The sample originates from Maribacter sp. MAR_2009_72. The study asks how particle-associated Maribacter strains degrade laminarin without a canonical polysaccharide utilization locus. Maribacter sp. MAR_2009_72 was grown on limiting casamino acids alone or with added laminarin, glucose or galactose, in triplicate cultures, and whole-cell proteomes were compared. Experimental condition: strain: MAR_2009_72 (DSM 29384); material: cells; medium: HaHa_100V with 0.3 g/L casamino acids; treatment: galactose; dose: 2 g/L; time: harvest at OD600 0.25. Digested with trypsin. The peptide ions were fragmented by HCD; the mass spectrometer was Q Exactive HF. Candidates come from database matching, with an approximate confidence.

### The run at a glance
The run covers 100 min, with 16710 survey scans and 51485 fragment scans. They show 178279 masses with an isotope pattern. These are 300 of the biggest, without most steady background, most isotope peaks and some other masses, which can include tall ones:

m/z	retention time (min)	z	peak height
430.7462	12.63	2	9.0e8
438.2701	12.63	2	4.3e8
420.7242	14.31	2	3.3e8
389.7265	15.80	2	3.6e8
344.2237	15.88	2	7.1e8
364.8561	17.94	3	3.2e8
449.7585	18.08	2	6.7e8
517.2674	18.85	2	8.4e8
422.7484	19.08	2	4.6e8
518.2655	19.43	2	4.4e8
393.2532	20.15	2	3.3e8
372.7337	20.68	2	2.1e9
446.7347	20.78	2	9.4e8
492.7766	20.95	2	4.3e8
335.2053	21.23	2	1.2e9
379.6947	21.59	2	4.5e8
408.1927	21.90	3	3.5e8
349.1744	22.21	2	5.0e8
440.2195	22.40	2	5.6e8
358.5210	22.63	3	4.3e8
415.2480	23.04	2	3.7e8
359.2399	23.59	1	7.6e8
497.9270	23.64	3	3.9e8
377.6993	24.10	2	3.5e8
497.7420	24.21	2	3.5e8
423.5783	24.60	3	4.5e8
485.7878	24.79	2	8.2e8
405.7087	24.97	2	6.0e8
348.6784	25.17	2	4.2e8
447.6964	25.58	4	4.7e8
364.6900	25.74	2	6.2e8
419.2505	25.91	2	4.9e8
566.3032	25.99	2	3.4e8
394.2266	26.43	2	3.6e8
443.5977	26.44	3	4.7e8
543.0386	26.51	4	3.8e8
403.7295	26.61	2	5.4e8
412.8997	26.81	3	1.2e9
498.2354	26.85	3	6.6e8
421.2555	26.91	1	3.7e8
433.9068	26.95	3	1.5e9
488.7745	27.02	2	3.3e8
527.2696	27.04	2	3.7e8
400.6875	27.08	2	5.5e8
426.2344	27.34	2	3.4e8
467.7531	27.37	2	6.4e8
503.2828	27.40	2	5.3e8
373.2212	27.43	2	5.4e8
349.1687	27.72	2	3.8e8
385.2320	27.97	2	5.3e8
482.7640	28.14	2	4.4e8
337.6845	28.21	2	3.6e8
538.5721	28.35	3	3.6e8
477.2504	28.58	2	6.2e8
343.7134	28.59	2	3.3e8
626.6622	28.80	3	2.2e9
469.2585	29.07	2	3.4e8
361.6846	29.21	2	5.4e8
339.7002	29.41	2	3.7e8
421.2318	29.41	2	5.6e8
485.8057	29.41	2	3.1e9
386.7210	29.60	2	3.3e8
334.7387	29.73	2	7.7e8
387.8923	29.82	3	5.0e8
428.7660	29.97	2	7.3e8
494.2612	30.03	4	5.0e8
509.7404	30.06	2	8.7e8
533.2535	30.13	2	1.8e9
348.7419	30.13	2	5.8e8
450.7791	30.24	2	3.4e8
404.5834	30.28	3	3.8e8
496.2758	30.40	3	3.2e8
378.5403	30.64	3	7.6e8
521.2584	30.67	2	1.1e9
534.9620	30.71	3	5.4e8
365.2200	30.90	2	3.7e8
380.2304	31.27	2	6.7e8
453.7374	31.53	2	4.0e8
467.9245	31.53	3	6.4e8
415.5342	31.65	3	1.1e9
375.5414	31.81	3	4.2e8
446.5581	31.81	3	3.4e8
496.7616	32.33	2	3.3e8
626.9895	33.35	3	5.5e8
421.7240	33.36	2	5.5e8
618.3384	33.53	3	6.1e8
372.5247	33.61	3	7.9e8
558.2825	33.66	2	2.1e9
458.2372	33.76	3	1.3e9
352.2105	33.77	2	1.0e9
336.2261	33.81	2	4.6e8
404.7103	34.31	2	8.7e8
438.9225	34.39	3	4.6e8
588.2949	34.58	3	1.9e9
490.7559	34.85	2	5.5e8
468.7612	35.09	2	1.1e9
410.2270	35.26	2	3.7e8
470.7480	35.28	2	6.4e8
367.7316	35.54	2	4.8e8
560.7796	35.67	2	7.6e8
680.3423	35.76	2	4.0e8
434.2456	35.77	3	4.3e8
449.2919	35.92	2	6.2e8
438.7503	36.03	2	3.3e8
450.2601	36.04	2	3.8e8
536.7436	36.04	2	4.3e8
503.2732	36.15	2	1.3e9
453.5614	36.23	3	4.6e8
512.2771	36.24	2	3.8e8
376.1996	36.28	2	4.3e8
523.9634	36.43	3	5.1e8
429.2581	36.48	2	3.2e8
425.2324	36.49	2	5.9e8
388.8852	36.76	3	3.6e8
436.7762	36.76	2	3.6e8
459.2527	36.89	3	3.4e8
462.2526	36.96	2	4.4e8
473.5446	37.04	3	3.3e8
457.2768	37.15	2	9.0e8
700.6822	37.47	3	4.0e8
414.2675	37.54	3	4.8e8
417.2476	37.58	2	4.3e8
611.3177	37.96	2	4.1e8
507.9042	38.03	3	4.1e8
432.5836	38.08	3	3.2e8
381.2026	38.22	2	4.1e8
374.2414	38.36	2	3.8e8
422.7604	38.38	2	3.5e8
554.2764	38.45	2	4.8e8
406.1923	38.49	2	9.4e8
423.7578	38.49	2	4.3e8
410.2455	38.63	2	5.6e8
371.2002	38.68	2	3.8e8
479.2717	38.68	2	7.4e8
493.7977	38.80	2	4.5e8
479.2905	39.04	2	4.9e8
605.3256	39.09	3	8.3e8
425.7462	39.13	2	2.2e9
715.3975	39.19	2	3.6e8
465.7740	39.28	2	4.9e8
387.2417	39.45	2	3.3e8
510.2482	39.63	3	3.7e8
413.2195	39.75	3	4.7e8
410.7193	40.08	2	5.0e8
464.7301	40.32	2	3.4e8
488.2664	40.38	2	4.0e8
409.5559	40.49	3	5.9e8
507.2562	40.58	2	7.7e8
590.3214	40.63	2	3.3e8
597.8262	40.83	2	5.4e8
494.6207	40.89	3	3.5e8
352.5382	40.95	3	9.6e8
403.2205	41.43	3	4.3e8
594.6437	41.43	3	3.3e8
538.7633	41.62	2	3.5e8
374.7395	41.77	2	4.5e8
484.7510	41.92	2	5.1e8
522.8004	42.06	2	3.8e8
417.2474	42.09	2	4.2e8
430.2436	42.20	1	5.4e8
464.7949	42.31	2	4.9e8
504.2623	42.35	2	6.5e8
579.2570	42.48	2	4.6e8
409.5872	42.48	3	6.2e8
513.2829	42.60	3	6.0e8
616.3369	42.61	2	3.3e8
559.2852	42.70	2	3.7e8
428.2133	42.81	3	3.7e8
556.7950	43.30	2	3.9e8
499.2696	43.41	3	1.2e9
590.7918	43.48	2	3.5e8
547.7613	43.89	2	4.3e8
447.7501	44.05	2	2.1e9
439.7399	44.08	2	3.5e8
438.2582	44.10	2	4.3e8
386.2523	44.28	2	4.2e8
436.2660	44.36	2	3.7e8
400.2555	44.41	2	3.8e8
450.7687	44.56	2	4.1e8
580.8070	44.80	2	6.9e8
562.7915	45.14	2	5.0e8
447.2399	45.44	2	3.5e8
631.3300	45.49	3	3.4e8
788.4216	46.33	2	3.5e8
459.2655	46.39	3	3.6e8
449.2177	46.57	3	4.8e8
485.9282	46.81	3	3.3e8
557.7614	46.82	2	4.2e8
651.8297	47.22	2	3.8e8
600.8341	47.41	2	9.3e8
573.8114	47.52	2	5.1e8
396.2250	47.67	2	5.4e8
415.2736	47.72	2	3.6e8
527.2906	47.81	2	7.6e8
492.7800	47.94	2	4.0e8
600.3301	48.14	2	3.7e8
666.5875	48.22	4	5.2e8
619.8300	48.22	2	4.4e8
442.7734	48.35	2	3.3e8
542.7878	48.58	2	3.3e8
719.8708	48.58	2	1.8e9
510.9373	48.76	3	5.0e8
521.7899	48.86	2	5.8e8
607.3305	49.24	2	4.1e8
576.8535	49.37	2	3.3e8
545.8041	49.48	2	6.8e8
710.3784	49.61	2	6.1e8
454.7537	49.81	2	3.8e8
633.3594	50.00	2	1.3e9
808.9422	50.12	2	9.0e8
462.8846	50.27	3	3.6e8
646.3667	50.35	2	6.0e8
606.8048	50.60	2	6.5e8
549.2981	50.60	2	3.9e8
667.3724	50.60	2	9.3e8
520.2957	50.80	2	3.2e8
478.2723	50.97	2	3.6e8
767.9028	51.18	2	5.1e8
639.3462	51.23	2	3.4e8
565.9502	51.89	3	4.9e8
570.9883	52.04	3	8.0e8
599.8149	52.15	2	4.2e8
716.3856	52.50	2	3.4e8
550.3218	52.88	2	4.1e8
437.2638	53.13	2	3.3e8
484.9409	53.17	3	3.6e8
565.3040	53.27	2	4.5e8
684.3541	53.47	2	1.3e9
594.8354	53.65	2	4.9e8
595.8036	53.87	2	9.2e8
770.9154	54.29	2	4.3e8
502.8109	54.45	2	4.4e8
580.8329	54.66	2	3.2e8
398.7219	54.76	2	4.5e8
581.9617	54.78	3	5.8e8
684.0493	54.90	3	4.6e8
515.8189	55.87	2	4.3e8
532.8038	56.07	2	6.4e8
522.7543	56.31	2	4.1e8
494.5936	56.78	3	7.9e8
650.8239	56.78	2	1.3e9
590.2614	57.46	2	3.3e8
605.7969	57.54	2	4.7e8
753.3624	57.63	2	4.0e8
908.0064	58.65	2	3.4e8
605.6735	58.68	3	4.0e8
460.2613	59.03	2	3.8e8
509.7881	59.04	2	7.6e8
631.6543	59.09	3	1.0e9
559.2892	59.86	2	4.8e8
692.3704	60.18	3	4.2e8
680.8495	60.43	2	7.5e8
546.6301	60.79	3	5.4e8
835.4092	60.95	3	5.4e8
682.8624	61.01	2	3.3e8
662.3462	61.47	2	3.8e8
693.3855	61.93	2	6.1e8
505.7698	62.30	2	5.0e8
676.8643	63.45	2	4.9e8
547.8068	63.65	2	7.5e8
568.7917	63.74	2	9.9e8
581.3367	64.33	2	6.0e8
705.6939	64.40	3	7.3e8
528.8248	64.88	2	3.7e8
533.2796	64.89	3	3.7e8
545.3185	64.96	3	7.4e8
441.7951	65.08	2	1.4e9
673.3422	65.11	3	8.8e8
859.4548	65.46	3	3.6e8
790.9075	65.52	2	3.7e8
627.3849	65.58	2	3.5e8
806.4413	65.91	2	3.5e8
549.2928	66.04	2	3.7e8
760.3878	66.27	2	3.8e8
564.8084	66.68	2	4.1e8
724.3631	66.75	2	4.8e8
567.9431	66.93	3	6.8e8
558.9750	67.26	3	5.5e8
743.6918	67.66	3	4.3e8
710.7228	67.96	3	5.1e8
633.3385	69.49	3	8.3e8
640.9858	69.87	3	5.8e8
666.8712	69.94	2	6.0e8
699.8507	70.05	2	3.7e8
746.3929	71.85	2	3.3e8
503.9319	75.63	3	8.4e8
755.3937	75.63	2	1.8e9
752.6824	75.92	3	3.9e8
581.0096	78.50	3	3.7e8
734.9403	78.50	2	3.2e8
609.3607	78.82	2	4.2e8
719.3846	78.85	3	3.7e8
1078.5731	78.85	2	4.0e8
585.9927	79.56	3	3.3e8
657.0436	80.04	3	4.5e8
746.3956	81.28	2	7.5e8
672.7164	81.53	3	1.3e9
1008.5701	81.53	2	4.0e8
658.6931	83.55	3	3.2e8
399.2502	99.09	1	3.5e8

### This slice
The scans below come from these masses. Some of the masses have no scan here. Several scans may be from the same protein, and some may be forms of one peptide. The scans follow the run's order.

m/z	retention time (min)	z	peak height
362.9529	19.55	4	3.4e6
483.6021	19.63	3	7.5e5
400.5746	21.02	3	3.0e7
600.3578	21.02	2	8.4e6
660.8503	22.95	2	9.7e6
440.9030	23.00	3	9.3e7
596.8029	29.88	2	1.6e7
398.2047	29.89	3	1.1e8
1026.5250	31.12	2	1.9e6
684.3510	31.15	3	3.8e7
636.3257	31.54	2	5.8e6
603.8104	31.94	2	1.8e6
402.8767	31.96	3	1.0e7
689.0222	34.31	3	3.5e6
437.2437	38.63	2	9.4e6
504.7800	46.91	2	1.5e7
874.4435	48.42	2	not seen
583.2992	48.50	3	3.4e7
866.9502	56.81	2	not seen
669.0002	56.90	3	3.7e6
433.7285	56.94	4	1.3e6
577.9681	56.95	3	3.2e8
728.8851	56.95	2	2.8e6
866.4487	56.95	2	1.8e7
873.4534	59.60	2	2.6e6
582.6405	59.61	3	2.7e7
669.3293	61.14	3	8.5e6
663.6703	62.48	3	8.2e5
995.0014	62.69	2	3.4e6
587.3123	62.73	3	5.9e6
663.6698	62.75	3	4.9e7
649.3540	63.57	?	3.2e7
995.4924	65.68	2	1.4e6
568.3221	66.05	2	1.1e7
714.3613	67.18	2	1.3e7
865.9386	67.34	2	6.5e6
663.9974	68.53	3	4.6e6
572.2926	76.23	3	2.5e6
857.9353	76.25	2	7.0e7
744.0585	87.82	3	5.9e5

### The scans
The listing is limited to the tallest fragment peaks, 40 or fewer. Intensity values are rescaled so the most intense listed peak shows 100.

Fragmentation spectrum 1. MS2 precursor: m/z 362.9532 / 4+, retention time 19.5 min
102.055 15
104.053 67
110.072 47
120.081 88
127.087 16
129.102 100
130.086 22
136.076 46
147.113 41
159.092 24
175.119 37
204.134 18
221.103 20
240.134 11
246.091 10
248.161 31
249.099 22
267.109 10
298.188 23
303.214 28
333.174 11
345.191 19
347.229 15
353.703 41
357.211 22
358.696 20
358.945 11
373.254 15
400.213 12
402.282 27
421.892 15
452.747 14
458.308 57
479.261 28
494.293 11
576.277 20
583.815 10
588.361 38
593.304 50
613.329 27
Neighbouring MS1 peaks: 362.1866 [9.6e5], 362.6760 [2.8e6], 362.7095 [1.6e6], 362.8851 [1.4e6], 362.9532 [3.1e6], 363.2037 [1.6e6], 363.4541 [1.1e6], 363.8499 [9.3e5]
Call: KGPYVHYSLEKK (very likely)
Protein: Small ribosomal subunit protein uS19 (rpsS, A0A1H4N9Y8, Maribacter dokdonensis)
What each peak is:
ion	m/z
imm. E	102.055
imm. H	110.072
y1-H2O	129.102
y1-NH3	130.086
imm. Y	136.076
y1	147.113
b6-NH3^2	333.174
prec-NH3^4	358.696
prec-NH3^4 isotope	358.945
y10^3	421.892
y7^2	452.747
y9^2	583.815

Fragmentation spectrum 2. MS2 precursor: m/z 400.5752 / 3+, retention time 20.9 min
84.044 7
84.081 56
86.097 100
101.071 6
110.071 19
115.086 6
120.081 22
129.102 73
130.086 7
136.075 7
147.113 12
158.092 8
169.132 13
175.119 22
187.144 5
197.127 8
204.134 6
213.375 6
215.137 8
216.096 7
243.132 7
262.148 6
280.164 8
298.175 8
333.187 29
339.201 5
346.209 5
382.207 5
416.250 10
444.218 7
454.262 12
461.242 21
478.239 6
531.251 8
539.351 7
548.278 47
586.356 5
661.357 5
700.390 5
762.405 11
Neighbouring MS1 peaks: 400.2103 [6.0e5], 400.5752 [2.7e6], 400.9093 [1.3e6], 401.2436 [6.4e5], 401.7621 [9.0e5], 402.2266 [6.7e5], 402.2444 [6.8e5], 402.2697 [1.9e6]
Call: IKPVTISQASR (near certain)
What each peak is:
ion	m/z
imm. Q-NH3	84.044
imm. K-NH3	84.081
imm. L/I	86.097
imm. Q	101.071
y1-NH3	158.092
internal PV-CO	169.132
y1	175.119
internal TI-CO	187.144
internal PV	197.127
internal TI	215.137
internal SQ	216.096
y2	262.148
internal PVT-H2O	280.164
internal PVT	298.175
y3	333.187
y4-NH3	444.218
y4	461.242
y5-NH3	531.251
b5	539.351
y5	548.278
y6	661.357
y7	762.405

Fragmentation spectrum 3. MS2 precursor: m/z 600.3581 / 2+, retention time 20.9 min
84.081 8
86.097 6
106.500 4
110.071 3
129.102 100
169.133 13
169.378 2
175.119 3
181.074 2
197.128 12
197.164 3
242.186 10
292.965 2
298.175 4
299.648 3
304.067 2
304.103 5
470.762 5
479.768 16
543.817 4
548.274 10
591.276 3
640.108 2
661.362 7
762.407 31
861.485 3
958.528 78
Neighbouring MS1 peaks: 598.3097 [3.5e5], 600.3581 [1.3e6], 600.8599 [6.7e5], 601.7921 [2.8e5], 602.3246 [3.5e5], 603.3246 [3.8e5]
The same neutral mass as scan 2, at another charge and at about the same time. The peaks in common include scan 2's y1, y5, y6 and y7.
Call: IKPVTISQASR (near certain)
What each peak is:
ion	m/z
imm. K-NH3	84.081
imm. L/I	86.097
internal PV-CO	169.133
y1	175.119
internal PV	197.128
b2	242.186
internal PVT	298.175
y9-H2O^2	470.762
y9^2	479.768
y10^2	543.817
y5	548.274
y6	661.362
y7	762.407
y8	861.485
y9	958.528

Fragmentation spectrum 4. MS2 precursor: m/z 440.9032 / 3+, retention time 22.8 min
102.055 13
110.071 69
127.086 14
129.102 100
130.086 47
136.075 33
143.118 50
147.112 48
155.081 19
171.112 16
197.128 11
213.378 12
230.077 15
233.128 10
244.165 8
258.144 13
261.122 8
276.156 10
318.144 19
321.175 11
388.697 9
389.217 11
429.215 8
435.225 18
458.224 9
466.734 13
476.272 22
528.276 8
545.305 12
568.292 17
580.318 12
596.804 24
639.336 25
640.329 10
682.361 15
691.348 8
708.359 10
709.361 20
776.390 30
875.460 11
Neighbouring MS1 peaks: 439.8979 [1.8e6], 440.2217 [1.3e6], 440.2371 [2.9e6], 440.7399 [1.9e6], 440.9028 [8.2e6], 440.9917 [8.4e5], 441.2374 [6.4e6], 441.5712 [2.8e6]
Call: KGPYVHYSLEK (near certain)
Protein: Small ribosomal subunit protein uS19 (rpsS, A0A1H4N9Y8, Maribacter dokdonensis)
What each peak is:
ion	m/z
imm. E	102.055
imm. H	110.071
internal GP-CO	127.086
y1-H2O	129.102
y1-NH3	130.086
imm. Y	136.075
y1	147.112
internal GP	155.081
internal PY-CO	233.128
y2-H2O	258.144
internal PY	261.122
y2	276.156
internal GPY	318.144
y6^2	388.697
b4-NH3	429.215
prec-NH3^3	435.225
b8-NH3^2	458.224
b8^2	466.734
y4	476.272
b5-NH3	528.276
b5	545.305
y9^2	568.292
y10^2	596.804
y5	639.336
b6	682.361
y6	776.390
y7	875.460

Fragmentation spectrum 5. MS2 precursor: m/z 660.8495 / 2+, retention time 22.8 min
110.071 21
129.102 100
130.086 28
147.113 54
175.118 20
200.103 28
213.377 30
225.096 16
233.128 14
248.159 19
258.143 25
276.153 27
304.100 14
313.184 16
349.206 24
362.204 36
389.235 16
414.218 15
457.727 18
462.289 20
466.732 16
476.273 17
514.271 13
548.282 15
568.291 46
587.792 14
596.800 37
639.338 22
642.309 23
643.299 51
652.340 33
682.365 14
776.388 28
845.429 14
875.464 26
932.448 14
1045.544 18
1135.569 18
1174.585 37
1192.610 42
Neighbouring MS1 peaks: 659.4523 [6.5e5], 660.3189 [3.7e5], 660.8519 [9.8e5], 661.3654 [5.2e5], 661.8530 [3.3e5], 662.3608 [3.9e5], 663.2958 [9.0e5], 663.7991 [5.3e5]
Same neutral mass as scan 4, at another charge and at about the same time. The peaks in common include that scan's y1, y2, y4, y5, y6, y7, y9^2 and y10^2.
Call: KGPYVHYSLEK (near certain)
Protein: Small ribosomal subunit protein uS19 (rpsS, A0A1H4N9Y8, Maribacter dokdonensis)
What each peak is:
ion	m/z
imm. H	110.071
y1-H2O	129.102
y1-NH3	130.086
y1	147.113
y2-H2O	258.143
y2	276.153
y3	389.235
b7-H2O^2	414.218
b8-H2O^2	457.727
b8^2	466.732
y4	476.273
b9-H2O^2	514.271
y9^2	568.291
b10^2	587.792
y10^2	596.800
y5	639.338
prec-NH3^2	652.340
b6	682.365
y6	776.388
b7	845.429
y7	875.464
b8	932.448
b9	1045.544
y9	1135.569
b10	1174.585
y10	1192.610

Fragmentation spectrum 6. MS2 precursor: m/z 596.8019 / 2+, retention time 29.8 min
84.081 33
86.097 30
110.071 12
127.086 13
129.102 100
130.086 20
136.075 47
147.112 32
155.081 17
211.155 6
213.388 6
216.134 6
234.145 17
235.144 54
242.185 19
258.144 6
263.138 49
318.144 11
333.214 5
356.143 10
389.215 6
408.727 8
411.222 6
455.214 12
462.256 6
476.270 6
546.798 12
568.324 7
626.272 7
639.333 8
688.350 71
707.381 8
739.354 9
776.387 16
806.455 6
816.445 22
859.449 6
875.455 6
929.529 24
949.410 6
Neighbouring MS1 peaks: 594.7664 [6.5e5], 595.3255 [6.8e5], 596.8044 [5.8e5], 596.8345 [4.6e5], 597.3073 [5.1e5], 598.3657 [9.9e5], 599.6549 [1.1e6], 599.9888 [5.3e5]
Against scan 5, this peptide measures about 128.10 Da lighter. Recurring here: scan 5's y1, y4, y5, y6 and y7.
Call: GPYVHYSLEK (near certain)
Protein: Small ribosomal subunit protein uS19 (rpsS, A0A1H4N9Y8, Maribacter dokdonensis)
What each peak is:
ion	m/z
imm. K-NH3	84.081
imm. L/I	86.097
imm. H	110.071
a2	127.086
y1-H2O	129.102
y1-NH3	130.086
imm. Y	136.075
y1	147.112
b2	155.081
y2-H2O	258.144
b3	318.144
y4	476.270
y5	639.333
y6	776.387
y7	875.455

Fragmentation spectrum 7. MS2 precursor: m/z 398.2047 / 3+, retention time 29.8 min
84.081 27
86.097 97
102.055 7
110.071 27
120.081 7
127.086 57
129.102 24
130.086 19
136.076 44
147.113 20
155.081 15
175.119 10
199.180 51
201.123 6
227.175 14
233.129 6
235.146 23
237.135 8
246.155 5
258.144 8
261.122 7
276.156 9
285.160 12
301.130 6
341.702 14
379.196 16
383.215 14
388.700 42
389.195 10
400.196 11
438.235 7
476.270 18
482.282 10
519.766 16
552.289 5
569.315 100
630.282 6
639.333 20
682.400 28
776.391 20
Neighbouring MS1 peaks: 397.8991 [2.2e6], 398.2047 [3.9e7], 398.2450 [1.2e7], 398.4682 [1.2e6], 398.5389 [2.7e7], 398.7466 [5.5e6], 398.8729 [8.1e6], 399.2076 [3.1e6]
Same neutral mass as scan 6, in a different charge state and at about the same time. Shared peaks include that scan's b2, y1, y4, y5 and y6.
Call: GPYVHYSLEK (near certain)
Protein: Small ribosomal subunit protein uS19 (rpsS, A0A1H4N9Y8, Maribacter dokdonensis)
What each peak is:
ion	m/z
imm. K-NH3	84.081
imm. L/I	86.097
imm. E	102.055
imm. H	110.071
a2	127.086
y1-H2O	129.102
y1-NH3	130.086
imm. Y	136.076
y1	147.113
b2	155.081
internal SL	201.123
internal PY-CO	233.129
internal VH	237.135
y2-H2O	258.144
internal PY	261.122
y2	276.156
internal HY	301.130
y9^3	379.196
y6^2	388.700
internal YVH	400.196
y7^2	438.235
y4	476.270
y8^2	519.766
y5	639.333
y6	776.391

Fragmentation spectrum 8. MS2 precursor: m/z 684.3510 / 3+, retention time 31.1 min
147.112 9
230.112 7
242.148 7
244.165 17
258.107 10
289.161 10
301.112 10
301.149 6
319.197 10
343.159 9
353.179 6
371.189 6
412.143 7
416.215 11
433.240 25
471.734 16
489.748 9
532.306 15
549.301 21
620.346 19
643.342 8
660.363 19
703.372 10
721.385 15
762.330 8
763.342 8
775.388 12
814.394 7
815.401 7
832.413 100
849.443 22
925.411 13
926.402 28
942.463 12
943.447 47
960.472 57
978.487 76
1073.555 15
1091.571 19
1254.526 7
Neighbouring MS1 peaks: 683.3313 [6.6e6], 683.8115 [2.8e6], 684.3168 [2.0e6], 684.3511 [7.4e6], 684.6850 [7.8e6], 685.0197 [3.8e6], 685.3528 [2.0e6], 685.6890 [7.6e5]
Call: KSLGYATQEIQGDQVNTAK (near certain)
What each peak is:
ion	m/z
y1	147.112
internal TQ	230.112
internal IQ	242.148
internal QE	258.107
internal QGD	301.112
internal ATQ	301.149
y3	319.197
internal DQV	343.159
internal QEI-H2O	353.179
internal QEI	371.189
y4-NH3	416.215
y4	433.240
y9-H2O^2	471.734
b9^2	489.748
y5	532.306
b5	549.301
y6-NH3	643.342
y6	660.363
b7-H2O	703.372
b7	721.385
y7	775.388
y8	832.413
b8	849.443
y9-H2O	942.463
y9-NH3	943.447
y9	960.472
b9	978.487
y10	1073.555
b10	1091.571

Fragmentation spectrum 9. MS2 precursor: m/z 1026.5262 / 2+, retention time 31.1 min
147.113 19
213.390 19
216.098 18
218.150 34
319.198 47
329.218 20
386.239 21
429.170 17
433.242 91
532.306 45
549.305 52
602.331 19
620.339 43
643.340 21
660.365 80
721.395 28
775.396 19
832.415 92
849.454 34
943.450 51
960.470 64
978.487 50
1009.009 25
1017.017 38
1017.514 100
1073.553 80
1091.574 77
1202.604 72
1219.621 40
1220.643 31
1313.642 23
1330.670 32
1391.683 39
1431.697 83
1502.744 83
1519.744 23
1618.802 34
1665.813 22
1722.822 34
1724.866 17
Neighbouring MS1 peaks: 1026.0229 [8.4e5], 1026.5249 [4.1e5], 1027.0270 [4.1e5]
Call: KSLGYATQEIQGDQVNTAK with an M+1 precursor (near certain)
What each peak is:
ion	m/z
y1	147.113
internal NT	216.098
y2	218.150
y3	319.198
b3	329.218
b4	386.239
internal QGDQ	429.170
y4	433.242
y5	532.306
b5	549.305
b6-H2O	602.331
b6	620.339
y6-NH3	643.340
y6	660.365
b7	721.395
y7	775.396
y8	832.415
b8	849.454
y9-NH3	943.450
y9	960.470
b9	978.487
prec-H2O^2	1017.017
prec-NH3^2	1017.514
y10	1073.553
b10	1091.574
y11	1202.604
b11	1219.621
y12-NH3	1313.642
y12	1330.670
b13	1391.683
y13	1431.697
y14	1502.744
b14	1519.744
b15	1618.802
y15	1665.813
y16	1722.822

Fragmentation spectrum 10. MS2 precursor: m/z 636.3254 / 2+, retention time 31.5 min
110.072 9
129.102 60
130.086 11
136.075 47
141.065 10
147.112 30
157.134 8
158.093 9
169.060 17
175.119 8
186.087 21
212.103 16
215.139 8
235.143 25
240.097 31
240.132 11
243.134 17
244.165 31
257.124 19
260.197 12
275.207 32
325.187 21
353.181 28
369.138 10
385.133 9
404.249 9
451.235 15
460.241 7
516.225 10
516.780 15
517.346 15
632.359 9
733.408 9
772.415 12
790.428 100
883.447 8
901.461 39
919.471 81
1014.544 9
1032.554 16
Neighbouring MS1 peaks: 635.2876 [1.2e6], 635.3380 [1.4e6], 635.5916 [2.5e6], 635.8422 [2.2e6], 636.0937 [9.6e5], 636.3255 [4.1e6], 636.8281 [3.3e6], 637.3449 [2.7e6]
Call: [Gln->pyro-Glu]-QQLELSESINK (toss-up)
Protein: histidine kinase (SAMN05192545_2718, A0ABY0URI6, Maribacter dokdonensis), if the peptide is right
What each peak is:
ion	m/z
y1-H2O	129.102
y1-NH3	130.086
y1	147.112
a2	212.103
internal LE-CO	215.139
b2	240.097
internal LE	243.134
a3	325.187
b3	353.181
y8-H2O^2	451.235
y8^2	460.241
y9^2	516.780
y7-H2O	772.415
y7	790.428
y8-H2O	901.461
y8	919.471
y9-H2O	1014.544
y9	1032.554

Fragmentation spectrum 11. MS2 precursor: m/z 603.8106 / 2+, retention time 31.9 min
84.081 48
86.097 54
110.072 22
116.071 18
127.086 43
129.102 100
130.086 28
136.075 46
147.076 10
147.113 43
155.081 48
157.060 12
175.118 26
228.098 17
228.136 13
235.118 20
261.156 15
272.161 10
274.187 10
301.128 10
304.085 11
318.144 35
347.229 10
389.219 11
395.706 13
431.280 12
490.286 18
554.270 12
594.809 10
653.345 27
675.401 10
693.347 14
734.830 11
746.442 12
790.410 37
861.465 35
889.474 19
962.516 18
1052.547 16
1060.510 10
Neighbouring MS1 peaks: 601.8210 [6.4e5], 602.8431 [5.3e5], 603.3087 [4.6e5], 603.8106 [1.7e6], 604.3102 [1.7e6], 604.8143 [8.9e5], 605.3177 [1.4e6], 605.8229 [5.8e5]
Compared with scan 7, the neutral mass is about 14.01 Da heavier. Recurring here: scan 7's b2 and y1. Shifted by that mass, divided by the ion's charge: that scan's y4 to 490.286, y5 to 653.345, y6 to 790.410, y6^2 to 395.706.
Call: GPYVHYSLE[Methyl]K (very likely)
Protein: Small ribosomal subunit protein uS19 (rpsS, A0A1H4N9Y8, Maribacter dokdonensis)
What each peak is:
ion	m/z
imm. K-NH3	84.081
imm. L/I	86.097
imm. H	110.072
a2	127.086
y1-H2O	129.102
y1-NH3	130.086
imm. Y	136.075
y1	147.113
b2	155.081
y2-H2O	272.161
internal HY	301.128
b3	318.144
y6^2	395.706
y4	490.286
b5	554.270
prec-H2O^2	594.809
y5	653.345
y6	790.410
y7	889.474
y8	1052.547
b9	1060.510

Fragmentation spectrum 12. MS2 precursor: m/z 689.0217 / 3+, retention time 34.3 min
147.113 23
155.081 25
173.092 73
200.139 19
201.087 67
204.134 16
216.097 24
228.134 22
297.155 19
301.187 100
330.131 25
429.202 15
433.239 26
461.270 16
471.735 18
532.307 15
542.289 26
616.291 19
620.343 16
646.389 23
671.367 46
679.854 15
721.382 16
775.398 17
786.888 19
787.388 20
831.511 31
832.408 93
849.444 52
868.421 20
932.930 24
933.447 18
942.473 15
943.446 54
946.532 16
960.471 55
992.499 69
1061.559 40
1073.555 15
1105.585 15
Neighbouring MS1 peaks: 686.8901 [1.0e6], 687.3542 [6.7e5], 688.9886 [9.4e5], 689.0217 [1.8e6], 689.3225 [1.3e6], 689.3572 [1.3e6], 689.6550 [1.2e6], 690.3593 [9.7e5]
Compared with scan 8, the neutral mass is about 14.01 Da heavier. Shared peaks include scan 8's b8, y1, y4, y5, y7, y8, y9 and y10. Moved by the same mass: scan 8's b9 to 992.499, b10 to 1105.585.
Call: KSLGYATQE[Methyl]IQGDQVNTAK (very likely)
What each peak is:
ion	m/z
y1	147.113
internal AT-H2O	155.081
internal AT	173.092
y2-H2O	200.139
internal NT	216.097
internal QV	228.134
y3-H2O	301.187
y4	433.239
y9-H2O^2	471.735
y5	532.307
b6	620.343
b7	721.382
y7	775.398
y8	832.408
b8	849.444
y9-NH3	943.446
y9	960.471
b9	992.499
y10	1073.555
b10	1105.585

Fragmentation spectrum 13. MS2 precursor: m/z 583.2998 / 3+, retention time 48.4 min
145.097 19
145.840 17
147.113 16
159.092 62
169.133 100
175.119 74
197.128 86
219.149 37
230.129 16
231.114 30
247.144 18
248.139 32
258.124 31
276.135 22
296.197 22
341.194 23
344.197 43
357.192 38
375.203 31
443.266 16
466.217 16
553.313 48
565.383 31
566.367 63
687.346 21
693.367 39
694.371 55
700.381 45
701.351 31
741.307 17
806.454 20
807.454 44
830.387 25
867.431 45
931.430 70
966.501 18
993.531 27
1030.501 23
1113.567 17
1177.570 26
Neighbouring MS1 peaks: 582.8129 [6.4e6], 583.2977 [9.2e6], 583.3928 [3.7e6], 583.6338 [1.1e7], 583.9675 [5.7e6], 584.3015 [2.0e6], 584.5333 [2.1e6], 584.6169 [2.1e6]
Call: QFVPVFVTENM[Oxidation]VGHK (near certain)
Protein: Small ribosomal subunit protein uS19 (rpsS, A0A1H4N9Y8, Maribacter dokdonensis)
What each peak is:
ion	m/z
y1	147.113
a2	248.139
b2-H2O	258.124
b2	276.135
internal VPV	296.197
y3	341.194
internal FVP	344.197
b3-H2O	357.192
b3	375.203
internal FVPV	443.266
y8^2	466.217
b5-H2O	553.313
y12^2	687.346
b6-H2O	700.381
y7	830.387
y8-CH4SO	867.431
y8	931.430
y9-CH4SO	966.501
y9	1030.501
y10-CH4SO	1113.567
y10	1177.570

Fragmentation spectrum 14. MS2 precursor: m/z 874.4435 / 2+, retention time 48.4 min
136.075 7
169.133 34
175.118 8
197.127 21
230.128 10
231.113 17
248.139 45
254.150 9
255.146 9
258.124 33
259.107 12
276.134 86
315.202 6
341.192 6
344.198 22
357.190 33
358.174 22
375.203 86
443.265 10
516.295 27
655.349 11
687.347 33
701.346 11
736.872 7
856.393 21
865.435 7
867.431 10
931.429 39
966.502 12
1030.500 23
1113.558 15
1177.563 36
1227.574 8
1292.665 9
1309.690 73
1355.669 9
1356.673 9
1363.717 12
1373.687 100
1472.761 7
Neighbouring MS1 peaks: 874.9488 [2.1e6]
The same neutral mass as scan 13, in a different charge state and at about the same time. Shared peaks include that scan's b2, b3, y3, y8, y9, y10 and y12^2.
Call: QFVPVFVTENM[Oxidation]VGHK (near certain)
Protein: Small ribosomal subunit protein uS19 (rpsS, A0A1H4N9Y8, Maribacter dokdonensis)
What each peak is:
ion	m/z
internal VP-CO	169.133
internal VP	197.127
a2	248.139
b2-H2O	258.124
b2-NH3	259.107
b2	276.134
y3	341.192
internal FVP	344.198
b3-H2O	357.190
b3-NH3	358.174
b3	375.203
internal FVPV	443.265
y12-CH4SO^2	655.349
y12^2	687.347
y6	701.346
y13^2	736.872
prec-H2O^2	865.435
y8-CH4SO	867.431
y8	931.429
y9-CH4SO	966.502
y9	1030.500
y10	1177.563
y12-CH4SO	1309.690
y12-H2O	1355.669
y12-NH3	1356.673
y12	1373.687
y13	1472.761

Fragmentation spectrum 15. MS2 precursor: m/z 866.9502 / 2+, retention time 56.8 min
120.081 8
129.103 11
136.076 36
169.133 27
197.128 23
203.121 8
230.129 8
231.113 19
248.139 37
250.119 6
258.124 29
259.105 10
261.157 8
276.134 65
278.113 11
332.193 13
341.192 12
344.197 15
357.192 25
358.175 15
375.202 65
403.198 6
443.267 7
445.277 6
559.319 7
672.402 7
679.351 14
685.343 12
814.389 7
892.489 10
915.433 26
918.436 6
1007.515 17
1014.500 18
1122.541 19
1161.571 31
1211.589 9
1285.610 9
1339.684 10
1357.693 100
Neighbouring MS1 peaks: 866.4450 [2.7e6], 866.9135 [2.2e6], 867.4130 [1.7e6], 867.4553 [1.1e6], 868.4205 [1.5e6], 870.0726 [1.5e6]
Call: QFVPVFVTENMVGHK with an M+1 precursor (near certain)
Protein: Small ribosomal subunit protein uS19 (rpsS, A0A1H4N9Y8, Maribacter dokdonensis)
What each peak is:
ion	m/z
imm. F	120.081
y1-H2O	129.103
internal VP-CO	169.133
internal VP	197.128
a2	248.139
b2-H2O	258.124
b2-NH3	259.105
b2	276.134
y3	341.192
internal FVP	344.197
b3-H2O	357.192
b3-NH3	358.175
b3	375.202
internal FVPV	443.267
y12^2	679.351
y6	685.343
y7	814.389
y8	915.433
y9	1014.500
y12-H2O	1339.684
y12	1357.693

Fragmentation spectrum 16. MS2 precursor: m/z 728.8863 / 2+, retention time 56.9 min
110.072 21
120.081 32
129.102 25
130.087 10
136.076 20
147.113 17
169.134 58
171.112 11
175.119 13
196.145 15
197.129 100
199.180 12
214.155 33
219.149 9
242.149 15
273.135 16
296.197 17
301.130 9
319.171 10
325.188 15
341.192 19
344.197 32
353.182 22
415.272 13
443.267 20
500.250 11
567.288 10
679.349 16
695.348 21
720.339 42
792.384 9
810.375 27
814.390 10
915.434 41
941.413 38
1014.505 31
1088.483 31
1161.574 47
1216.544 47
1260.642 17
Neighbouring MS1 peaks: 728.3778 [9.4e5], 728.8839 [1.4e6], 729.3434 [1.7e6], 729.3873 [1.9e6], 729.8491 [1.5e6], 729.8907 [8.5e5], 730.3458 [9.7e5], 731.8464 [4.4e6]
Call: VPVFVTENMVGHK (near certain)
Protein: Small ribosomal subunit protein uS19 (rpsS, A0A1H4N9Y8, Maribacter dokdonensis)
What each peak is:
ion	m/z
imm. H	110.072
imm. F	120.081
y1-H2O	129.102
y1-NH3	130.087
y1	147.113
a2	169.134
b2	197.129
b3	296.197
y3	341.192
internal PVF	344.197
a4	415.272
b4	443.267
y12^2	679.349
y7	814.390
y8	915.434
y9	1014.505
y10	1161.574
y11	1260.642

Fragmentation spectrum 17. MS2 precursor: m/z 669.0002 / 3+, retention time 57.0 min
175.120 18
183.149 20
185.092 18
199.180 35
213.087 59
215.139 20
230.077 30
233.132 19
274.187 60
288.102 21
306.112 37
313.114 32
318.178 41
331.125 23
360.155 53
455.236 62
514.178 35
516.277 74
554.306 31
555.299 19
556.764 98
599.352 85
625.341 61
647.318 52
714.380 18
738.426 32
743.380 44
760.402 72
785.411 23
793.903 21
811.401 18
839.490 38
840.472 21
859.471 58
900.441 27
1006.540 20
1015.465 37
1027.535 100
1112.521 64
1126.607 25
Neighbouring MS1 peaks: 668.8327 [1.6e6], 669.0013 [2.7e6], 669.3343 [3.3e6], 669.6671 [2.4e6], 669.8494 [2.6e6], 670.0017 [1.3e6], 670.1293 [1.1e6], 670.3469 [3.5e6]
Call: ASM[Oxidation]ITPDFVGMTIAVHNGK (near certain)
Protein: Small ribosomal subunit protein uS19 (rpsS, A0A1H4N9Y8, Maribacter dokdonensis)
What each peak is:
ion	m/z
b3-H2O	288.102
b3	306.112
y3	318.178
internal PDF	360.155
y4	455.236
y5	554.306
y6	625.341
y7	738.426
y14^2	743.380
y15^2	793.903
y10	1027.535
y11	1126.607

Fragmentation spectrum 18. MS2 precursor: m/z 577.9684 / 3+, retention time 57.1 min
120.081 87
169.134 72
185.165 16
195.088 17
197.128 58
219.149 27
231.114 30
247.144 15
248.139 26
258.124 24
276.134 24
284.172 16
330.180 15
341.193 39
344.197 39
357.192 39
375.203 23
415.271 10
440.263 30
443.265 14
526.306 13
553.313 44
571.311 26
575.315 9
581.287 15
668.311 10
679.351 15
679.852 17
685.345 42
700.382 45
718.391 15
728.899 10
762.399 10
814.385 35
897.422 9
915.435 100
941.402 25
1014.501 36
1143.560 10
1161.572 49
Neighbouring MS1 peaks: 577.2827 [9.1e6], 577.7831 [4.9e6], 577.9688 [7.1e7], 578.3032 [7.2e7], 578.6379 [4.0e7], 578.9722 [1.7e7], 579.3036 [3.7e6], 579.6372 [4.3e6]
Compared with scan 14, the neutral mass is about 15.99 Da lighter. Shared peaks include scan 14's b2, b3 and y3. Shifted by that mass, divided by the ion's charge: scan 14's y6 to 685.345, y8 to 915.435, y9 to 1014.501, y12^2 to 679.351.
Call: QFVPVFVTENMVGHK (near certain)
Protein: Small ribosomal subunit protein uS19 (rpsS, A0A1H4N9Y8, Maribacter dokdonensis)
What each peak is:
ion	m/z
imm. F	120.081
internal VP-CO	169.134
internal GH	195.088
internal VP	197.128
internal FV-CO	219.149
internal MV	231.114
internal FV	247.144
a2	248.139
b2-H2O	258.124
b2	276.134
y2	284.172
y3	341.193
internal FVP	344.197
b3-H2O	357.192
b3	375.203
y4	440.263
internal FVPV	443.265
b5-H2O	553.313
y10^2	581.287
y6-NH3	668.311
y12^2	679.351
y12^2 isotope	679.852
y6	685.345
b6-H2O	700.382
b6	718.391
y7	814.385
y8-H2O	897.422
y8	915.435
y9	1014.501
y10-H2O	1143.560

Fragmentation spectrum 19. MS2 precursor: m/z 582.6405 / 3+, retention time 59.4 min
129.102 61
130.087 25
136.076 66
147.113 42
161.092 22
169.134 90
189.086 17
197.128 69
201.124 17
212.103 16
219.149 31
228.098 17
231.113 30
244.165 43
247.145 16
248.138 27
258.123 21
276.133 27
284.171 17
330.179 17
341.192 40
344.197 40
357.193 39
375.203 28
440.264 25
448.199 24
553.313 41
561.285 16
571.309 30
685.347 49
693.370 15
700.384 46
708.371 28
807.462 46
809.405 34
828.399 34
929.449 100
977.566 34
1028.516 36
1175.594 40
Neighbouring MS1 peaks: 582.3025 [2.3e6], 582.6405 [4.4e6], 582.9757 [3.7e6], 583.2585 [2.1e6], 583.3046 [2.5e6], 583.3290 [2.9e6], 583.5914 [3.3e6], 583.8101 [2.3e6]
Call: QFVPVFITENMVGHK (near certain)
Protein: a variant or close relative of Small ribosomal subunit protein uS19 (rpsS, A0A1H4N9Y8, Maribacter dokdonensis)
What each peak is:
ion	m/z
y1-H2O	129.102
y1-NH3	130.087
y1	147.113
a2	248.138
b2-H2O	258.123
b2	276.133
y2	284.171
y3	341.192
internal FVP	344.197
b3-H2O	357.193
b3	375.203
y4	440.264
b5-H2O	553.313
y5	571.309
y6	685.347
b6-H2O	700.384
y9	1028.516
b10	1175.594

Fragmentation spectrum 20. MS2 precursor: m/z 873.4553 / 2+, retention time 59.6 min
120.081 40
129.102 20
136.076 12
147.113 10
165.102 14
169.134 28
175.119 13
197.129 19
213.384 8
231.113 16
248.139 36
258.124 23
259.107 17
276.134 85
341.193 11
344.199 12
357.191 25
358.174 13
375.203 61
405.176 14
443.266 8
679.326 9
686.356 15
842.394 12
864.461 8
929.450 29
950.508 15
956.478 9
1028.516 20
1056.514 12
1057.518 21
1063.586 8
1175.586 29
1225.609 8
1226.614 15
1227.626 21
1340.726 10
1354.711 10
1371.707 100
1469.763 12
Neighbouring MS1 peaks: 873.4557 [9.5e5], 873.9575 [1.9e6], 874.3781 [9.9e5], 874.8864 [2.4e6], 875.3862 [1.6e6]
Same neutral mass as scan 19, in a different charge state and at about the same time. Shared peaks include scan 19's b2, b3, y1, y3 and y9.
Call: QFVPVFITENMVGHK (very likely)
Protein: a variant or close relative of Small ribosomal subunit protein uS19 (rpsS, A0A1H4N9Y8, Maribacter dokdonensis)
What each peak is:
ion	m/z
imm. F	120.081
y1-H2O	129.102
y1	147.113
internal VP-CO	169.134
internal VP	197.129
a2	248.139
b2-H2O	258.124
b2-NH3	259.107
b2	276.134
y3	341.193
internal FVP	344.199
b3-H2O	357.191
b3-NH3	358.174
b3	375.203
internal FVPV	443.266
y12^2	686.356
y9	1028.516
y12	1371.707
Further peaks fit a co-eluting peptide: FQELGITIYSTGGTEK [z=2] - b3 405.176, y7 679.326, y8 842.394, y10 1056.514

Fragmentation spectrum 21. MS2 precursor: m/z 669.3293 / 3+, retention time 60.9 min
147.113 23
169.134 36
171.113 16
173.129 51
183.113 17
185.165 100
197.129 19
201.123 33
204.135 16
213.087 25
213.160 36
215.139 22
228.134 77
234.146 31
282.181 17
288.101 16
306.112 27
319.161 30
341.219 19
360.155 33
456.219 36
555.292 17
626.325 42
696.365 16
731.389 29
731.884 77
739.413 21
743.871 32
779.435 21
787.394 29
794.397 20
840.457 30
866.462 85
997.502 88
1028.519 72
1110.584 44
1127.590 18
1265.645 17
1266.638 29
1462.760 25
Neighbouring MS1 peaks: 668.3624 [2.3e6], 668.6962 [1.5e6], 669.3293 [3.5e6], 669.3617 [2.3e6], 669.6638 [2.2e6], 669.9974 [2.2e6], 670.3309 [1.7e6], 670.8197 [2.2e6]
Compared with scan 17, the neutral mass is about 0.99 Da heavier. Shared peaks include that scan's b3. Shifted by that mass: scan 17's y3 to 319.161, y4 to 456.219, y5 to 555.292, y6 to 626.325, y7 to 739.413.
Call: ASM[Oxidation]ITPDFVGMTIAVHN[Deamidated]GK (near certain)
Protein: Small ribosomal subunit protein uS19 (rpsS, A0A1H4N9Y8, Maribacter dokdonensis)
What each peak is:
ion	m/z
y1	147.113
y2	204.135
b3-H2O	288.101
b3	306.112
y3	319.161
internal PDF	360.155
y4	456.219
y5	555.292
y6	626.325
y7	739.413
y14^2	743.871
y15^2	794.397
y8	840.457
y10	1028.519
y11	1127.590

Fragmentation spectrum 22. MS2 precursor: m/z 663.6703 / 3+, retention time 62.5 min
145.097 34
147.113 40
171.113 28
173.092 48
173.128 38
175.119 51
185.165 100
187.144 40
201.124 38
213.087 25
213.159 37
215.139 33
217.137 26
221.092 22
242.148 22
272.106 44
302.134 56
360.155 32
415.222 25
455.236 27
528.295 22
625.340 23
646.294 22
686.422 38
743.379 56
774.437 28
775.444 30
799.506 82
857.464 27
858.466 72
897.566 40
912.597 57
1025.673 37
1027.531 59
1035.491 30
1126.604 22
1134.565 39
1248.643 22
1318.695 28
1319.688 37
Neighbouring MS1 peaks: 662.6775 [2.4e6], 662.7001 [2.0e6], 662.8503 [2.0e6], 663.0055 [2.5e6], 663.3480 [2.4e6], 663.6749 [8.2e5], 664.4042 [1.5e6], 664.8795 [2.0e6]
Relative to scan 17, this peptide measures about 15.99 Da lighter. Recurring here: that scan's y4, y6, y10, y11 and y14^2.
Call: ASMITPDFVGMTIAVHNGK (very likely)
Protein: Small ribosomal subunit protein uS19 (rpsS, A0A1H4N9Y8, Maribacter dokdonensis)
What each peak is:
ion	m/z
y1	147.113
b3-H2O	272.106
y4	455.236
y6	625.340
y14^2	743.379
y10	1027.531
y11	1126.604
Further peaks fit a co-eluting peptide: TAELLLQINAIK [z=2] - b2 173.092, b3 302.134, b4 415.222, y6 686.422, y7 799.506, y9 1025.673

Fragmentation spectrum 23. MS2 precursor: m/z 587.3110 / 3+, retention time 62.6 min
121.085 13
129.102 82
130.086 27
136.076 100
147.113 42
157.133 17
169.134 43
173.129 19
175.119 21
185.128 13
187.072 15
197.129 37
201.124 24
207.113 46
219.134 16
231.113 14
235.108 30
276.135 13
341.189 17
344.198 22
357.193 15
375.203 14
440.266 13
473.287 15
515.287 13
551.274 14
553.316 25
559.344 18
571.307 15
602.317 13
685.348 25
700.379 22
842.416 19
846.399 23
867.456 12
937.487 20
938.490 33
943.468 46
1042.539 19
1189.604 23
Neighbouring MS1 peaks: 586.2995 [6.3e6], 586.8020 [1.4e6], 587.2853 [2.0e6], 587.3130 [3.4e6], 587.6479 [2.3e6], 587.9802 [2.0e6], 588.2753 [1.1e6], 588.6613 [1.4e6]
Compared with scan 19, this peptide measures about 14.01 Da heavier. Shared peaks include that scan's b2, b3, y1, y3, y4, y5 and y6. Moved by the same mass: that scan's y9 to 1042.539.
Call: QFVPVFITE[Methyl]NMVGHK (very likely)
Protein: a variant or close relative of Small ribosomal subunit protein uS19 (rpsS, A0A1H4N9Y8, Maribacter dokdonensis)
What each peak is:
ion	m/z
y1-H2O	129.102
y1-NH3	130.086
y1	147.113
b2	276.135
y3	341.189
internal FVP	344.198
b3-H2O	357.193
b3	375.203
y4	440.266
b5-H2O	553.316
y5	571.307
y6	685.348
b6-H2O	700.379
y9	1042.539

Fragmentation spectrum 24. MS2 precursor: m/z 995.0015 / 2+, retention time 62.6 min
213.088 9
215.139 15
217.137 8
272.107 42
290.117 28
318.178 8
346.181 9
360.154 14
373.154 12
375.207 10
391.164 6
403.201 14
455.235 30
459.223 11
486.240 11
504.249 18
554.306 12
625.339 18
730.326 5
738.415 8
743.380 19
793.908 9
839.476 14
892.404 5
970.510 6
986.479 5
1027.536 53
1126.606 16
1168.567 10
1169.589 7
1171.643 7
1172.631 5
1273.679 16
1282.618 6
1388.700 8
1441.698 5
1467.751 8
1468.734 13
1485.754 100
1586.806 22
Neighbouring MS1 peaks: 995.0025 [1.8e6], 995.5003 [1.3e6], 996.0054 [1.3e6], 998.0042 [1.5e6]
The same neutral mass as scan 22, in a different charge state and at about the same time. Shared peaks include scan 22's y4, y6, y10, y11 and y14^2.
Call: ASMITPDFVGMTIAVHNGK (near certain)
Protein: Small ribosomal subunit protein uS19 (rpsS, A0A1H4N9Y8, Maribacter dokdonensis)
What each peak is:
ion	m/z
internal PD	213.088
internal IT	215.139
b3-H2O	272.107
b3	290.117
y3	318.178
internal MIT	346.181
internal PDF	360.154
a4	375.207
b4	403.201
y4	455.235
internal PDFV	459.223
b5-H2O	486.240
b5	504.249
y5	554.306
y6	625.339
y14^2	743.380
y15^2	793.908
y8	839.476
y9	970.510
prec-NH3^2	986.479
y10	1027.536
y11	1126.606
y12	1273.679
y13	1388.700
y14-H2O	1467.751
y14-NH3	1468.734
y14	1485.754
y15	1586.806

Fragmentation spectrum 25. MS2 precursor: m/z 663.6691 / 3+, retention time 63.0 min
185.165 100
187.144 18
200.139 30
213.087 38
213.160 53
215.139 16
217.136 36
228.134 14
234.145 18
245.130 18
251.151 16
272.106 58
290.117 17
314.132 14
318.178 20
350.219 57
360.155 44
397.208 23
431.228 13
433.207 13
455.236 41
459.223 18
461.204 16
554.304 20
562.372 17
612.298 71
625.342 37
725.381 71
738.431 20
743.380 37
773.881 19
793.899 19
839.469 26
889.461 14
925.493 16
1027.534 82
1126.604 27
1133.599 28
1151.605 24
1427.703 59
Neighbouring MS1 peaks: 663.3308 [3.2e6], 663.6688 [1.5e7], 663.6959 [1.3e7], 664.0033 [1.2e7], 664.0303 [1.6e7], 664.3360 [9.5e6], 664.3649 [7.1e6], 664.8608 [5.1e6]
The same neutral mass as scan 24, in a different charge state and at about the same time. The peaks in common include scan 24's y4, y5, y6, y8, y10, y11, y14^2 and y15^2.
Call: ASMITPDFVGMTIAVHNGK (near certain)
Protein: Small ribosomal subunit protein uS19 (rpsS, A0A1H4N9Y8, Maribacter dokdonensis)
What each peak is:
ion	m/z
b3-H2O	272.106
b3	290.117
internal TPD	314.132
y3	318.178
internal PDF	360.155
y4	455.236
internal PDFV	459.223
internal TPDF	461.204
y5	554.304
y6	625.342
y7	738.431
y14^2	743.380
y15^2	793.899
y8	839.469
y10	1027.534
y11	1126.604

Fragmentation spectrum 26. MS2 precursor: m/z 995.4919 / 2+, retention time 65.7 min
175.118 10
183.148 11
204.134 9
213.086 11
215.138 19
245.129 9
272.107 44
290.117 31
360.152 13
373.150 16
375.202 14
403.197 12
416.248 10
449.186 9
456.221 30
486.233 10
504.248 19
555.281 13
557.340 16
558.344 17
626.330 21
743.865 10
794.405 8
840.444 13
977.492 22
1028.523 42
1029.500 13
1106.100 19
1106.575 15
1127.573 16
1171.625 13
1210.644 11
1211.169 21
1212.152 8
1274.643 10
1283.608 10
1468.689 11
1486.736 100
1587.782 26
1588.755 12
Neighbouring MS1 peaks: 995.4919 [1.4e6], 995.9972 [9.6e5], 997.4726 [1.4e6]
Against scan 22, this peptide measures about 0.98 Da heavier. Shifted by that mass, divided by the ion's charge: that scan's y4 to 456.221, y6 to 626.330, y10 to 1028.523, y11 to 1127.573, y14^2 to 743.865.
Call: ASMITPDFVGMTIAVHN[Deamidated]GK (very likely)
Protein: Small ribosomal subunit protein uS19 (rpsS, A0A1H4N9Y8, Maribacter dokdonensis)
What each peak is:
ion	m/z
y2	204.134
internal PD	213.086
internal IT	215.138
b3-H2O	272.107
b3	290.117
internal PDF	360.152
b4	403.197
y4	456.221
b5-H2O	486.233
b5	504.248
y5	555.281
y6	626.330
y14^2	743.865
y15^2	794.405
y8	840.444
y10	1028.523
y11	1127.573
y12	1274.643
y14	1486.736
y15	1587.782

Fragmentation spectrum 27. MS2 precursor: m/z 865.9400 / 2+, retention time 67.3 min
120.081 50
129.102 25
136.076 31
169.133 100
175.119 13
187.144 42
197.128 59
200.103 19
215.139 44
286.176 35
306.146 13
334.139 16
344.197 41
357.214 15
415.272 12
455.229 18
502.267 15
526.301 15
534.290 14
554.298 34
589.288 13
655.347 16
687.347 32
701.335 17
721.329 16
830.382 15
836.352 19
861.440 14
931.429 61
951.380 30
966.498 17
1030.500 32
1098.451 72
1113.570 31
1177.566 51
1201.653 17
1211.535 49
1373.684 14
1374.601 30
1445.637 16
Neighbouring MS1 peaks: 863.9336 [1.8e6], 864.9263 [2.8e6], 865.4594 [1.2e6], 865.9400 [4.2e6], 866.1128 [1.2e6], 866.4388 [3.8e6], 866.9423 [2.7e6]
Relative to scan 14, this peptide measures about 17.01 Da lighter. Shared peaks include scan 14's y6, y8, y9, y10, y12 and y12^2.
Call: [Gln->pyro-Glu]-QFVPVFVTENM[Oxidation]VGHK (very likely)
Protein: Small ribosomal subunit protein uS19 (rpsS, A0A1H4N9Y8, Maribacter dokdonensis)
What each peak is:
ion	m/z
imm. F	120.081
y1-H2O	129.102
internal FVP	344.197
b4	455.229
a5	526.301
b5	554.298
y10^2	589.288
y12-CH4SO^2	655.347
y12^2	687.347
y6	701.335
y7	830.382
y8	931.429
y9-CH4SO	966.498
y9	1030.500
y10-CH4SO	1113.570
y10	1177.566
y12	1373.684

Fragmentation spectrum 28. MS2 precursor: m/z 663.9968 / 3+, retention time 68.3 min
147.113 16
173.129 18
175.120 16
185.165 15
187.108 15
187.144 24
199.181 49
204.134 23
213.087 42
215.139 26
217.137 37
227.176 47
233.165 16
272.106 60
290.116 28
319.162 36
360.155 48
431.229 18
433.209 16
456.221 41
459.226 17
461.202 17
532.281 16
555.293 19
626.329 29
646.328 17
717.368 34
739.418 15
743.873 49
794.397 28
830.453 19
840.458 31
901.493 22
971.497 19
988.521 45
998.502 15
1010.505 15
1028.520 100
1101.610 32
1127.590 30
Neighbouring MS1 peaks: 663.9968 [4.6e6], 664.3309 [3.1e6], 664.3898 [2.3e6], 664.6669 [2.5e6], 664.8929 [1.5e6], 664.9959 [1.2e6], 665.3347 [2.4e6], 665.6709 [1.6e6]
Same neutral mass as scan 26, in a different charge state, but 3 min later. Recurring here: that scan's y4, y5, y6, y8, y10, y11, y14^2 and y15^2.
Call: ASMITPDFVGMTIAVHN[Deamidated]GK (near certain)
Protein: Small ribosomal subunit protein uS19 (rpsS, A0A1H4N9Y8, Maribacter dokdonensis)
What each peak is:
ion	m/z
y1	147.113
y2-NH3	187.108
internal IT-CO	187.144
y2	204.134
internal PD	213.087
internal IT	215.139
b3-H2O	272.106
b3	290.116
y3	319.162
internal PDF	360.155
internal SMIT	433.209
y4	456.221
internal PDFV	459.226
internal TPDF	461.202
y5	555.293
y6	626.329
y7	739.418
y14^2	743.873
y15^2	794.397
y8	840.458
y9	971.497
y10-H2O	1010.505
y10	1028.520
y11	1127.590

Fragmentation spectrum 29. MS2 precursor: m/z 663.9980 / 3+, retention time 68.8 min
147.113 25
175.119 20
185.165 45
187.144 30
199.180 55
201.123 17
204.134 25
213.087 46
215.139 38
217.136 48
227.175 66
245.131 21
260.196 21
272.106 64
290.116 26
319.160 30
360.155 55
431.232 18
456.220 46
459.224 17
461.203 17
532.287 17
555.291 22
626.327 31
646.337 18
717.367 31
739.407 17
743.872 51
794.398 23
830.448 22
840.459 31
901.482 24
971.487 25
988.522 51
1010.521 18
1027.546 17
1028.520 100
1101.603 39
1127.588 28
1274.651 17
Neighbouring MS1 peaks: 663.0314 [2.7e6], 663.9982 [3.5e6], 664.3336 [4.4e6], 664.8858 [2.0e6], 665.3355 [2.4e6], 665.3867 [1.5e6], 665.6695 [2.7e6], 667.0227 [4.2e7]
The same neutral mass as scan 26, in a different charge state, but 3 min later. Recurring here: scan 26's y5, y6, y8, y10, y11, y12, y14^2 and y15^2.
Call: ASMITPDFVGMTIAVHN[Deamidated]GK (near certain)
Protein: Small ribosomal subunit protein uS19 (rpsS, A0A1H4N9Y8, Maribacter dokdonensis)
What each peak is:
ion	m/z
y1	147.113
internal IT-CO	187.144
y2	204.134
internal PD	213.087
internal IT	215.139
internal MI-CO	217.136
internal MI	245.131
b3-H2O	272.106
b3	290.116
y3	319.160
internal PDF	360.155
y4	456.220
internal PDFV	459.224
internal TPDF	461.203
y5	555.291
y6	626.327
y7	739.407
y14^2	743.872
y15^2	794.398
y8	840.459
y10	1028.520
y11	1127.588
y12	1274.651

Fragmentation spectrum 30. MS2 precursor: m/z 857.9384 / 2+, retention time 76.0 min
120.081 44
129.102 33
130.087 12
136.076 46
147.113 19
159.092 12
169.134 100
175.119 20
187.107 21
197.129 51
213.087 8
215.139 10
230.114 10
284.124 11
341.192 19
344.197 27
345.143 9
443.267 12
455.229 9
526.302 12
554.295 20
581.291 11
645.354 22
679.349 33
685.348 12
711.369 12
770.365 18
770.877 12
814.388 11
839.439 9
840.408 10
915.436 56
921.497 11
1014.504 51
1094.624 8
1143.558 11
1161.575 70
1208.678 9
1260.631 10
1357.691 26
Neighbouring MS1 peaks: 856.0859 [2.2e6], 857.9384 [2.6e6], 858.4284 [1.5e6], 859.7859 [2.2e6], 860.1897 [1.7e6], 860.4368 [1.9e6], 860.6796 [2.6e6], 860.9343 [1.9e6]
Against scan 27, this peptide measures about 16.00 Da lighter. Recurring here: that scan's b4 and b5. Moved by the same mass: that scan's y6 to 685.348, y7 to 814.388, y8 to 915.436, y9 to 1014.504, y10 to 1161.575.
Call: [Gln->pyro-Glu]-QFVPVFVTENMVGHK (near certain)
Protein: Small ribosomal subunit protein uS19 (rpsS, A0A1H4N9Y8, Maribacter dokdonensis)
What each peak is:
ion	m/z
imm. F	120.081
y1-H2O	129.102
y1-NH3	130.087
y1	147.113
internal VP-CO	169.134
internal VP	197.129
y3	341.192
internal FVP	344.197
internal TEN	345.143
internal FVPV	443.267
b4	455.229
a5	526.302
b5	554.295
y10^2	581.291
y12^2	679.349
y6	685.348
y7	814.388
y8	915.436
y9	1014.504
y10-H2O	1143.558
y10	1161.575
y11	1260.631
y12	1357.691

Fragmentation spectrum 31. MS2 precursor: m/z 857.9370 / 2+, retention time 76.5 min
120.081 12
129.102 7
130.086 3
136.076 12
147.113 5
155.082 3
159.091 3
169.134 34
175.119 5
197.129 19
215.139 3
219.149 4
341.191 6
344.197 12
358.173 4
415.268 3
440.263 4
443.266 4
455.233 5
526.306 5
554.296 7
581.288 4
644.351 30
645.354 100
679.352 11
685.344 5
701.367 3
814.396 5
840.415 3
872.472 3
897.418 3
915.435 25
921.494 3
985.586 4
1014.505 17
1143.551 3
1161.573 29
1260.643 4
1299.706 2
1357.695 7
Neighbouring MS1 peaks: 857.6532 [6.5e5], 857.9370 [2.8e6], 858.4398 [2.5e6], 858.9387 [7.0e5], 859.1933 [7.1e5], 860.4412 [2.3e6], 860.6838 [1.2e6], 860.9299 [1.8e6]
Same precursor as scan 30. Shared peaks include scan 30's y7, y8, y9, y10, y10^2, y11, y12 and y12^2.
Call: [Gln->pyro-Glu]-QFVPVFVTENMVGHK (near certain)
Protein: Small ribosomal subunit protein uS19 (rpsS, A0A1H4N9Y8, Maribacter dokdonensis)
What each peak is:
ion	m/z
imm. F	120.081
y1-H2O	129.102
y1-NH3	130.086
y1	147.113
y3	341.191
internal FVP	344.197
b3	358.173
y4	440.263
internal FVPV	443.266
b4	455.233
a5	526.306
b5	554.296
y10^2	581.288
y12^2	679.352
y6	685.344
b6	701.367
y7	814.396
y8-H2O	897.418
y8	915.435
y9	1014.505
y10	1161.573
y11	1260.643
y12	1357.695

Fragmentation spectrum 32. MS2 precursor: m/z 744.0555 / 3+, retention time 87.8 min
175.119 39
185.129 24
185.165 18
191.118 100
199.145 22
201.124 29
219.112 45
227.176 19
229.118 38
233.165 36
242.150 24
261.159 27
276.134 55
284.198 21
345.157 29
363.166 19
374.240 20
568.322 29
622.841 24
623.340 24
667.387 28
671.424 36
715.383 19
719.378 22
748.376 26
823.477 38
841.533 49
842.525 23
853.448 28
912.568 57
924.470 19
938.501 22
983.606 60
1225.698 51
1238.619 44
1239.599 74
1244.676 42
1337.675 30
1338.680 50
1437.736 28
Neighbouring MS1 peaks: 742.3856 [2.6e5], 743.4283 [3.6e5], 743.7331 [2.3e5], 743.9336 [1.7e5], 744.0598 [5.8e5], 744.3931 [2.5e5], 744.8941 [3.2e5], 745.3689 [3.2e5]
Call: none found

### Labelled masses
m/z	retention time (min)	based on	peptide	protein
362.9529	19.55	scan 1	KGPYVHYSLEKK	rpsS
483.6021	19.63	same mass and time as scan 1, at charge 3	KGPYVHYSLEKK	rpsS
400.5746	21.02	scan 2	IKPVTISQASR	-
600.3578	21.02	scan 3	IKPVTISQASR	-
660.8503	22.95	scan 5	KGPYVHYSLEK	rpsS
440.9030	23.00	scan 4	KGPYVHYSLEK	rpsS
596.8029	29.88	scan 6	GPYVHYSLEK	rpsS
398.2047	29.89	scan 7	GPYVHYSLEK	rpsS
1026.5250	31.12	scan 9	KSLGYATQEIQGDQVNTAK with an M+1 precursor	-
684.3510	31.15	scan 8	KSLGYATQEIQGDQVNTAK	-
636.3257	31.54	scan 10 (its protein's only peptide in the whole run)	[Gln->pyro-Glu]-QQLELSESINK (uncertain)	histidine kinase (A0ABY0URI6), if the peptide is right (rests on one peptide)
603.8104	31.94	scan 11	GPYVHYSLE[Methyl]K	rpsS
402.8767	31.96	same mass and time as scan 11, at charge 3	GPYVHYSLE[Methyl]K	rpsS
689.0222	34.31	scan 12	KSLGYATQE[Methyl]IQGDQVNTAK	-
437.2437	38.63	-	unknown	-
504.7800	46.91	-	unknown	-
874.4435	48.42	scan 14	QFVPVFVTENM[Oxidation]VGHK	rpsS
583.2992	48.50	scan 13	QFVPVFVTENM[Oxidation]VGHK	rpsS
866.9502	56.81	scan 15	QFVPVFVTENMVGHK with an M+1 precursor	rpsS
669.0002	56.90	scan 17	ASM[Oxidation]ITPDFVGMTIAVHNGK	rpsS
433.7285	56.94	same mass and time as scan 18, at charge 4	QFVPVFVTENMVGHK	rpsS
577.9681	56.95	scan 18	QFVPVFVTENMVGHK	rpsS
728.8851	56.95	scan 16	VPVFVTENMVGHK	rpsS
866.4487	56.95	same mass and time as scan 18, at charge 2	QFVPVFVTENMVGHK	rpsS
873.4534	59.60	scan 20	QFVPVFITENMVGHK	a variant or close relative of rpsS
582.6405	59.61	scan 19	QFVPVFITENMVGHK	a variant or close relative of rpsS
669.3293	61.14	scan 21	ASM[Oxidation]ITPDFVGMTIAVHN[Deamidated]GK	rpsS
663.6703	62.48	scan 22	ASMITPDFVGMTIAVHNGK	rpsS
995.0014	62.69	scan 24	ASMITPDFVGMTIAVHNGK	rpsS
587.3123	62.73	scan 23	QFVPVFITE[Methyl]NMVGHK	a variant or close relative of rpsS
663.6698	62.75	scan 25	ASMITPDFVGMTIAVHNGK	rpsS
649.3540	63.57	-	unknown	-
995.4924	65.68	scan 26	ASMITPDFVGMTIAVHN[Deamidated]GK	rpsS
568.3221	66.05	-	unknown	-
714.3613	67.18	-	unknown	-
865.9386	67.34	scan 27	[Gln->pyro-Glu]-QFVPVFVTENM[Oxidation]VGHK	rpsS
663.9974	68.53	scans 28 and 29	ASMITPDFVGMTIAVHN[Deamidated]GK	rpsS
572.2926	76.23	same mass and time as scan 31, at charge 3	[Gln->pyro-Glu]-QFVPVFVTENMVGHK	rpsS
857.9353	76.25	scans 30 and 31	[Gln->pyro-Glu]-QFVPVFVTENMVGHK	rpsS
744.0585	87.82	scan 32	unknown	-

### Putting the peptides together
- Scans 1, 4, 5, 6, 7, 11, 13, 14, 15, 16, 17, 18, 19, 20, 21, 22, 23, 24, 25, 26, 27, 28, 29, 30 and 31: 7 peptides of Small ribosomal subunit protein uS19 (rpsS, A0A1H4N9Y8, Maribacter dokdonensis) or of its close relatives.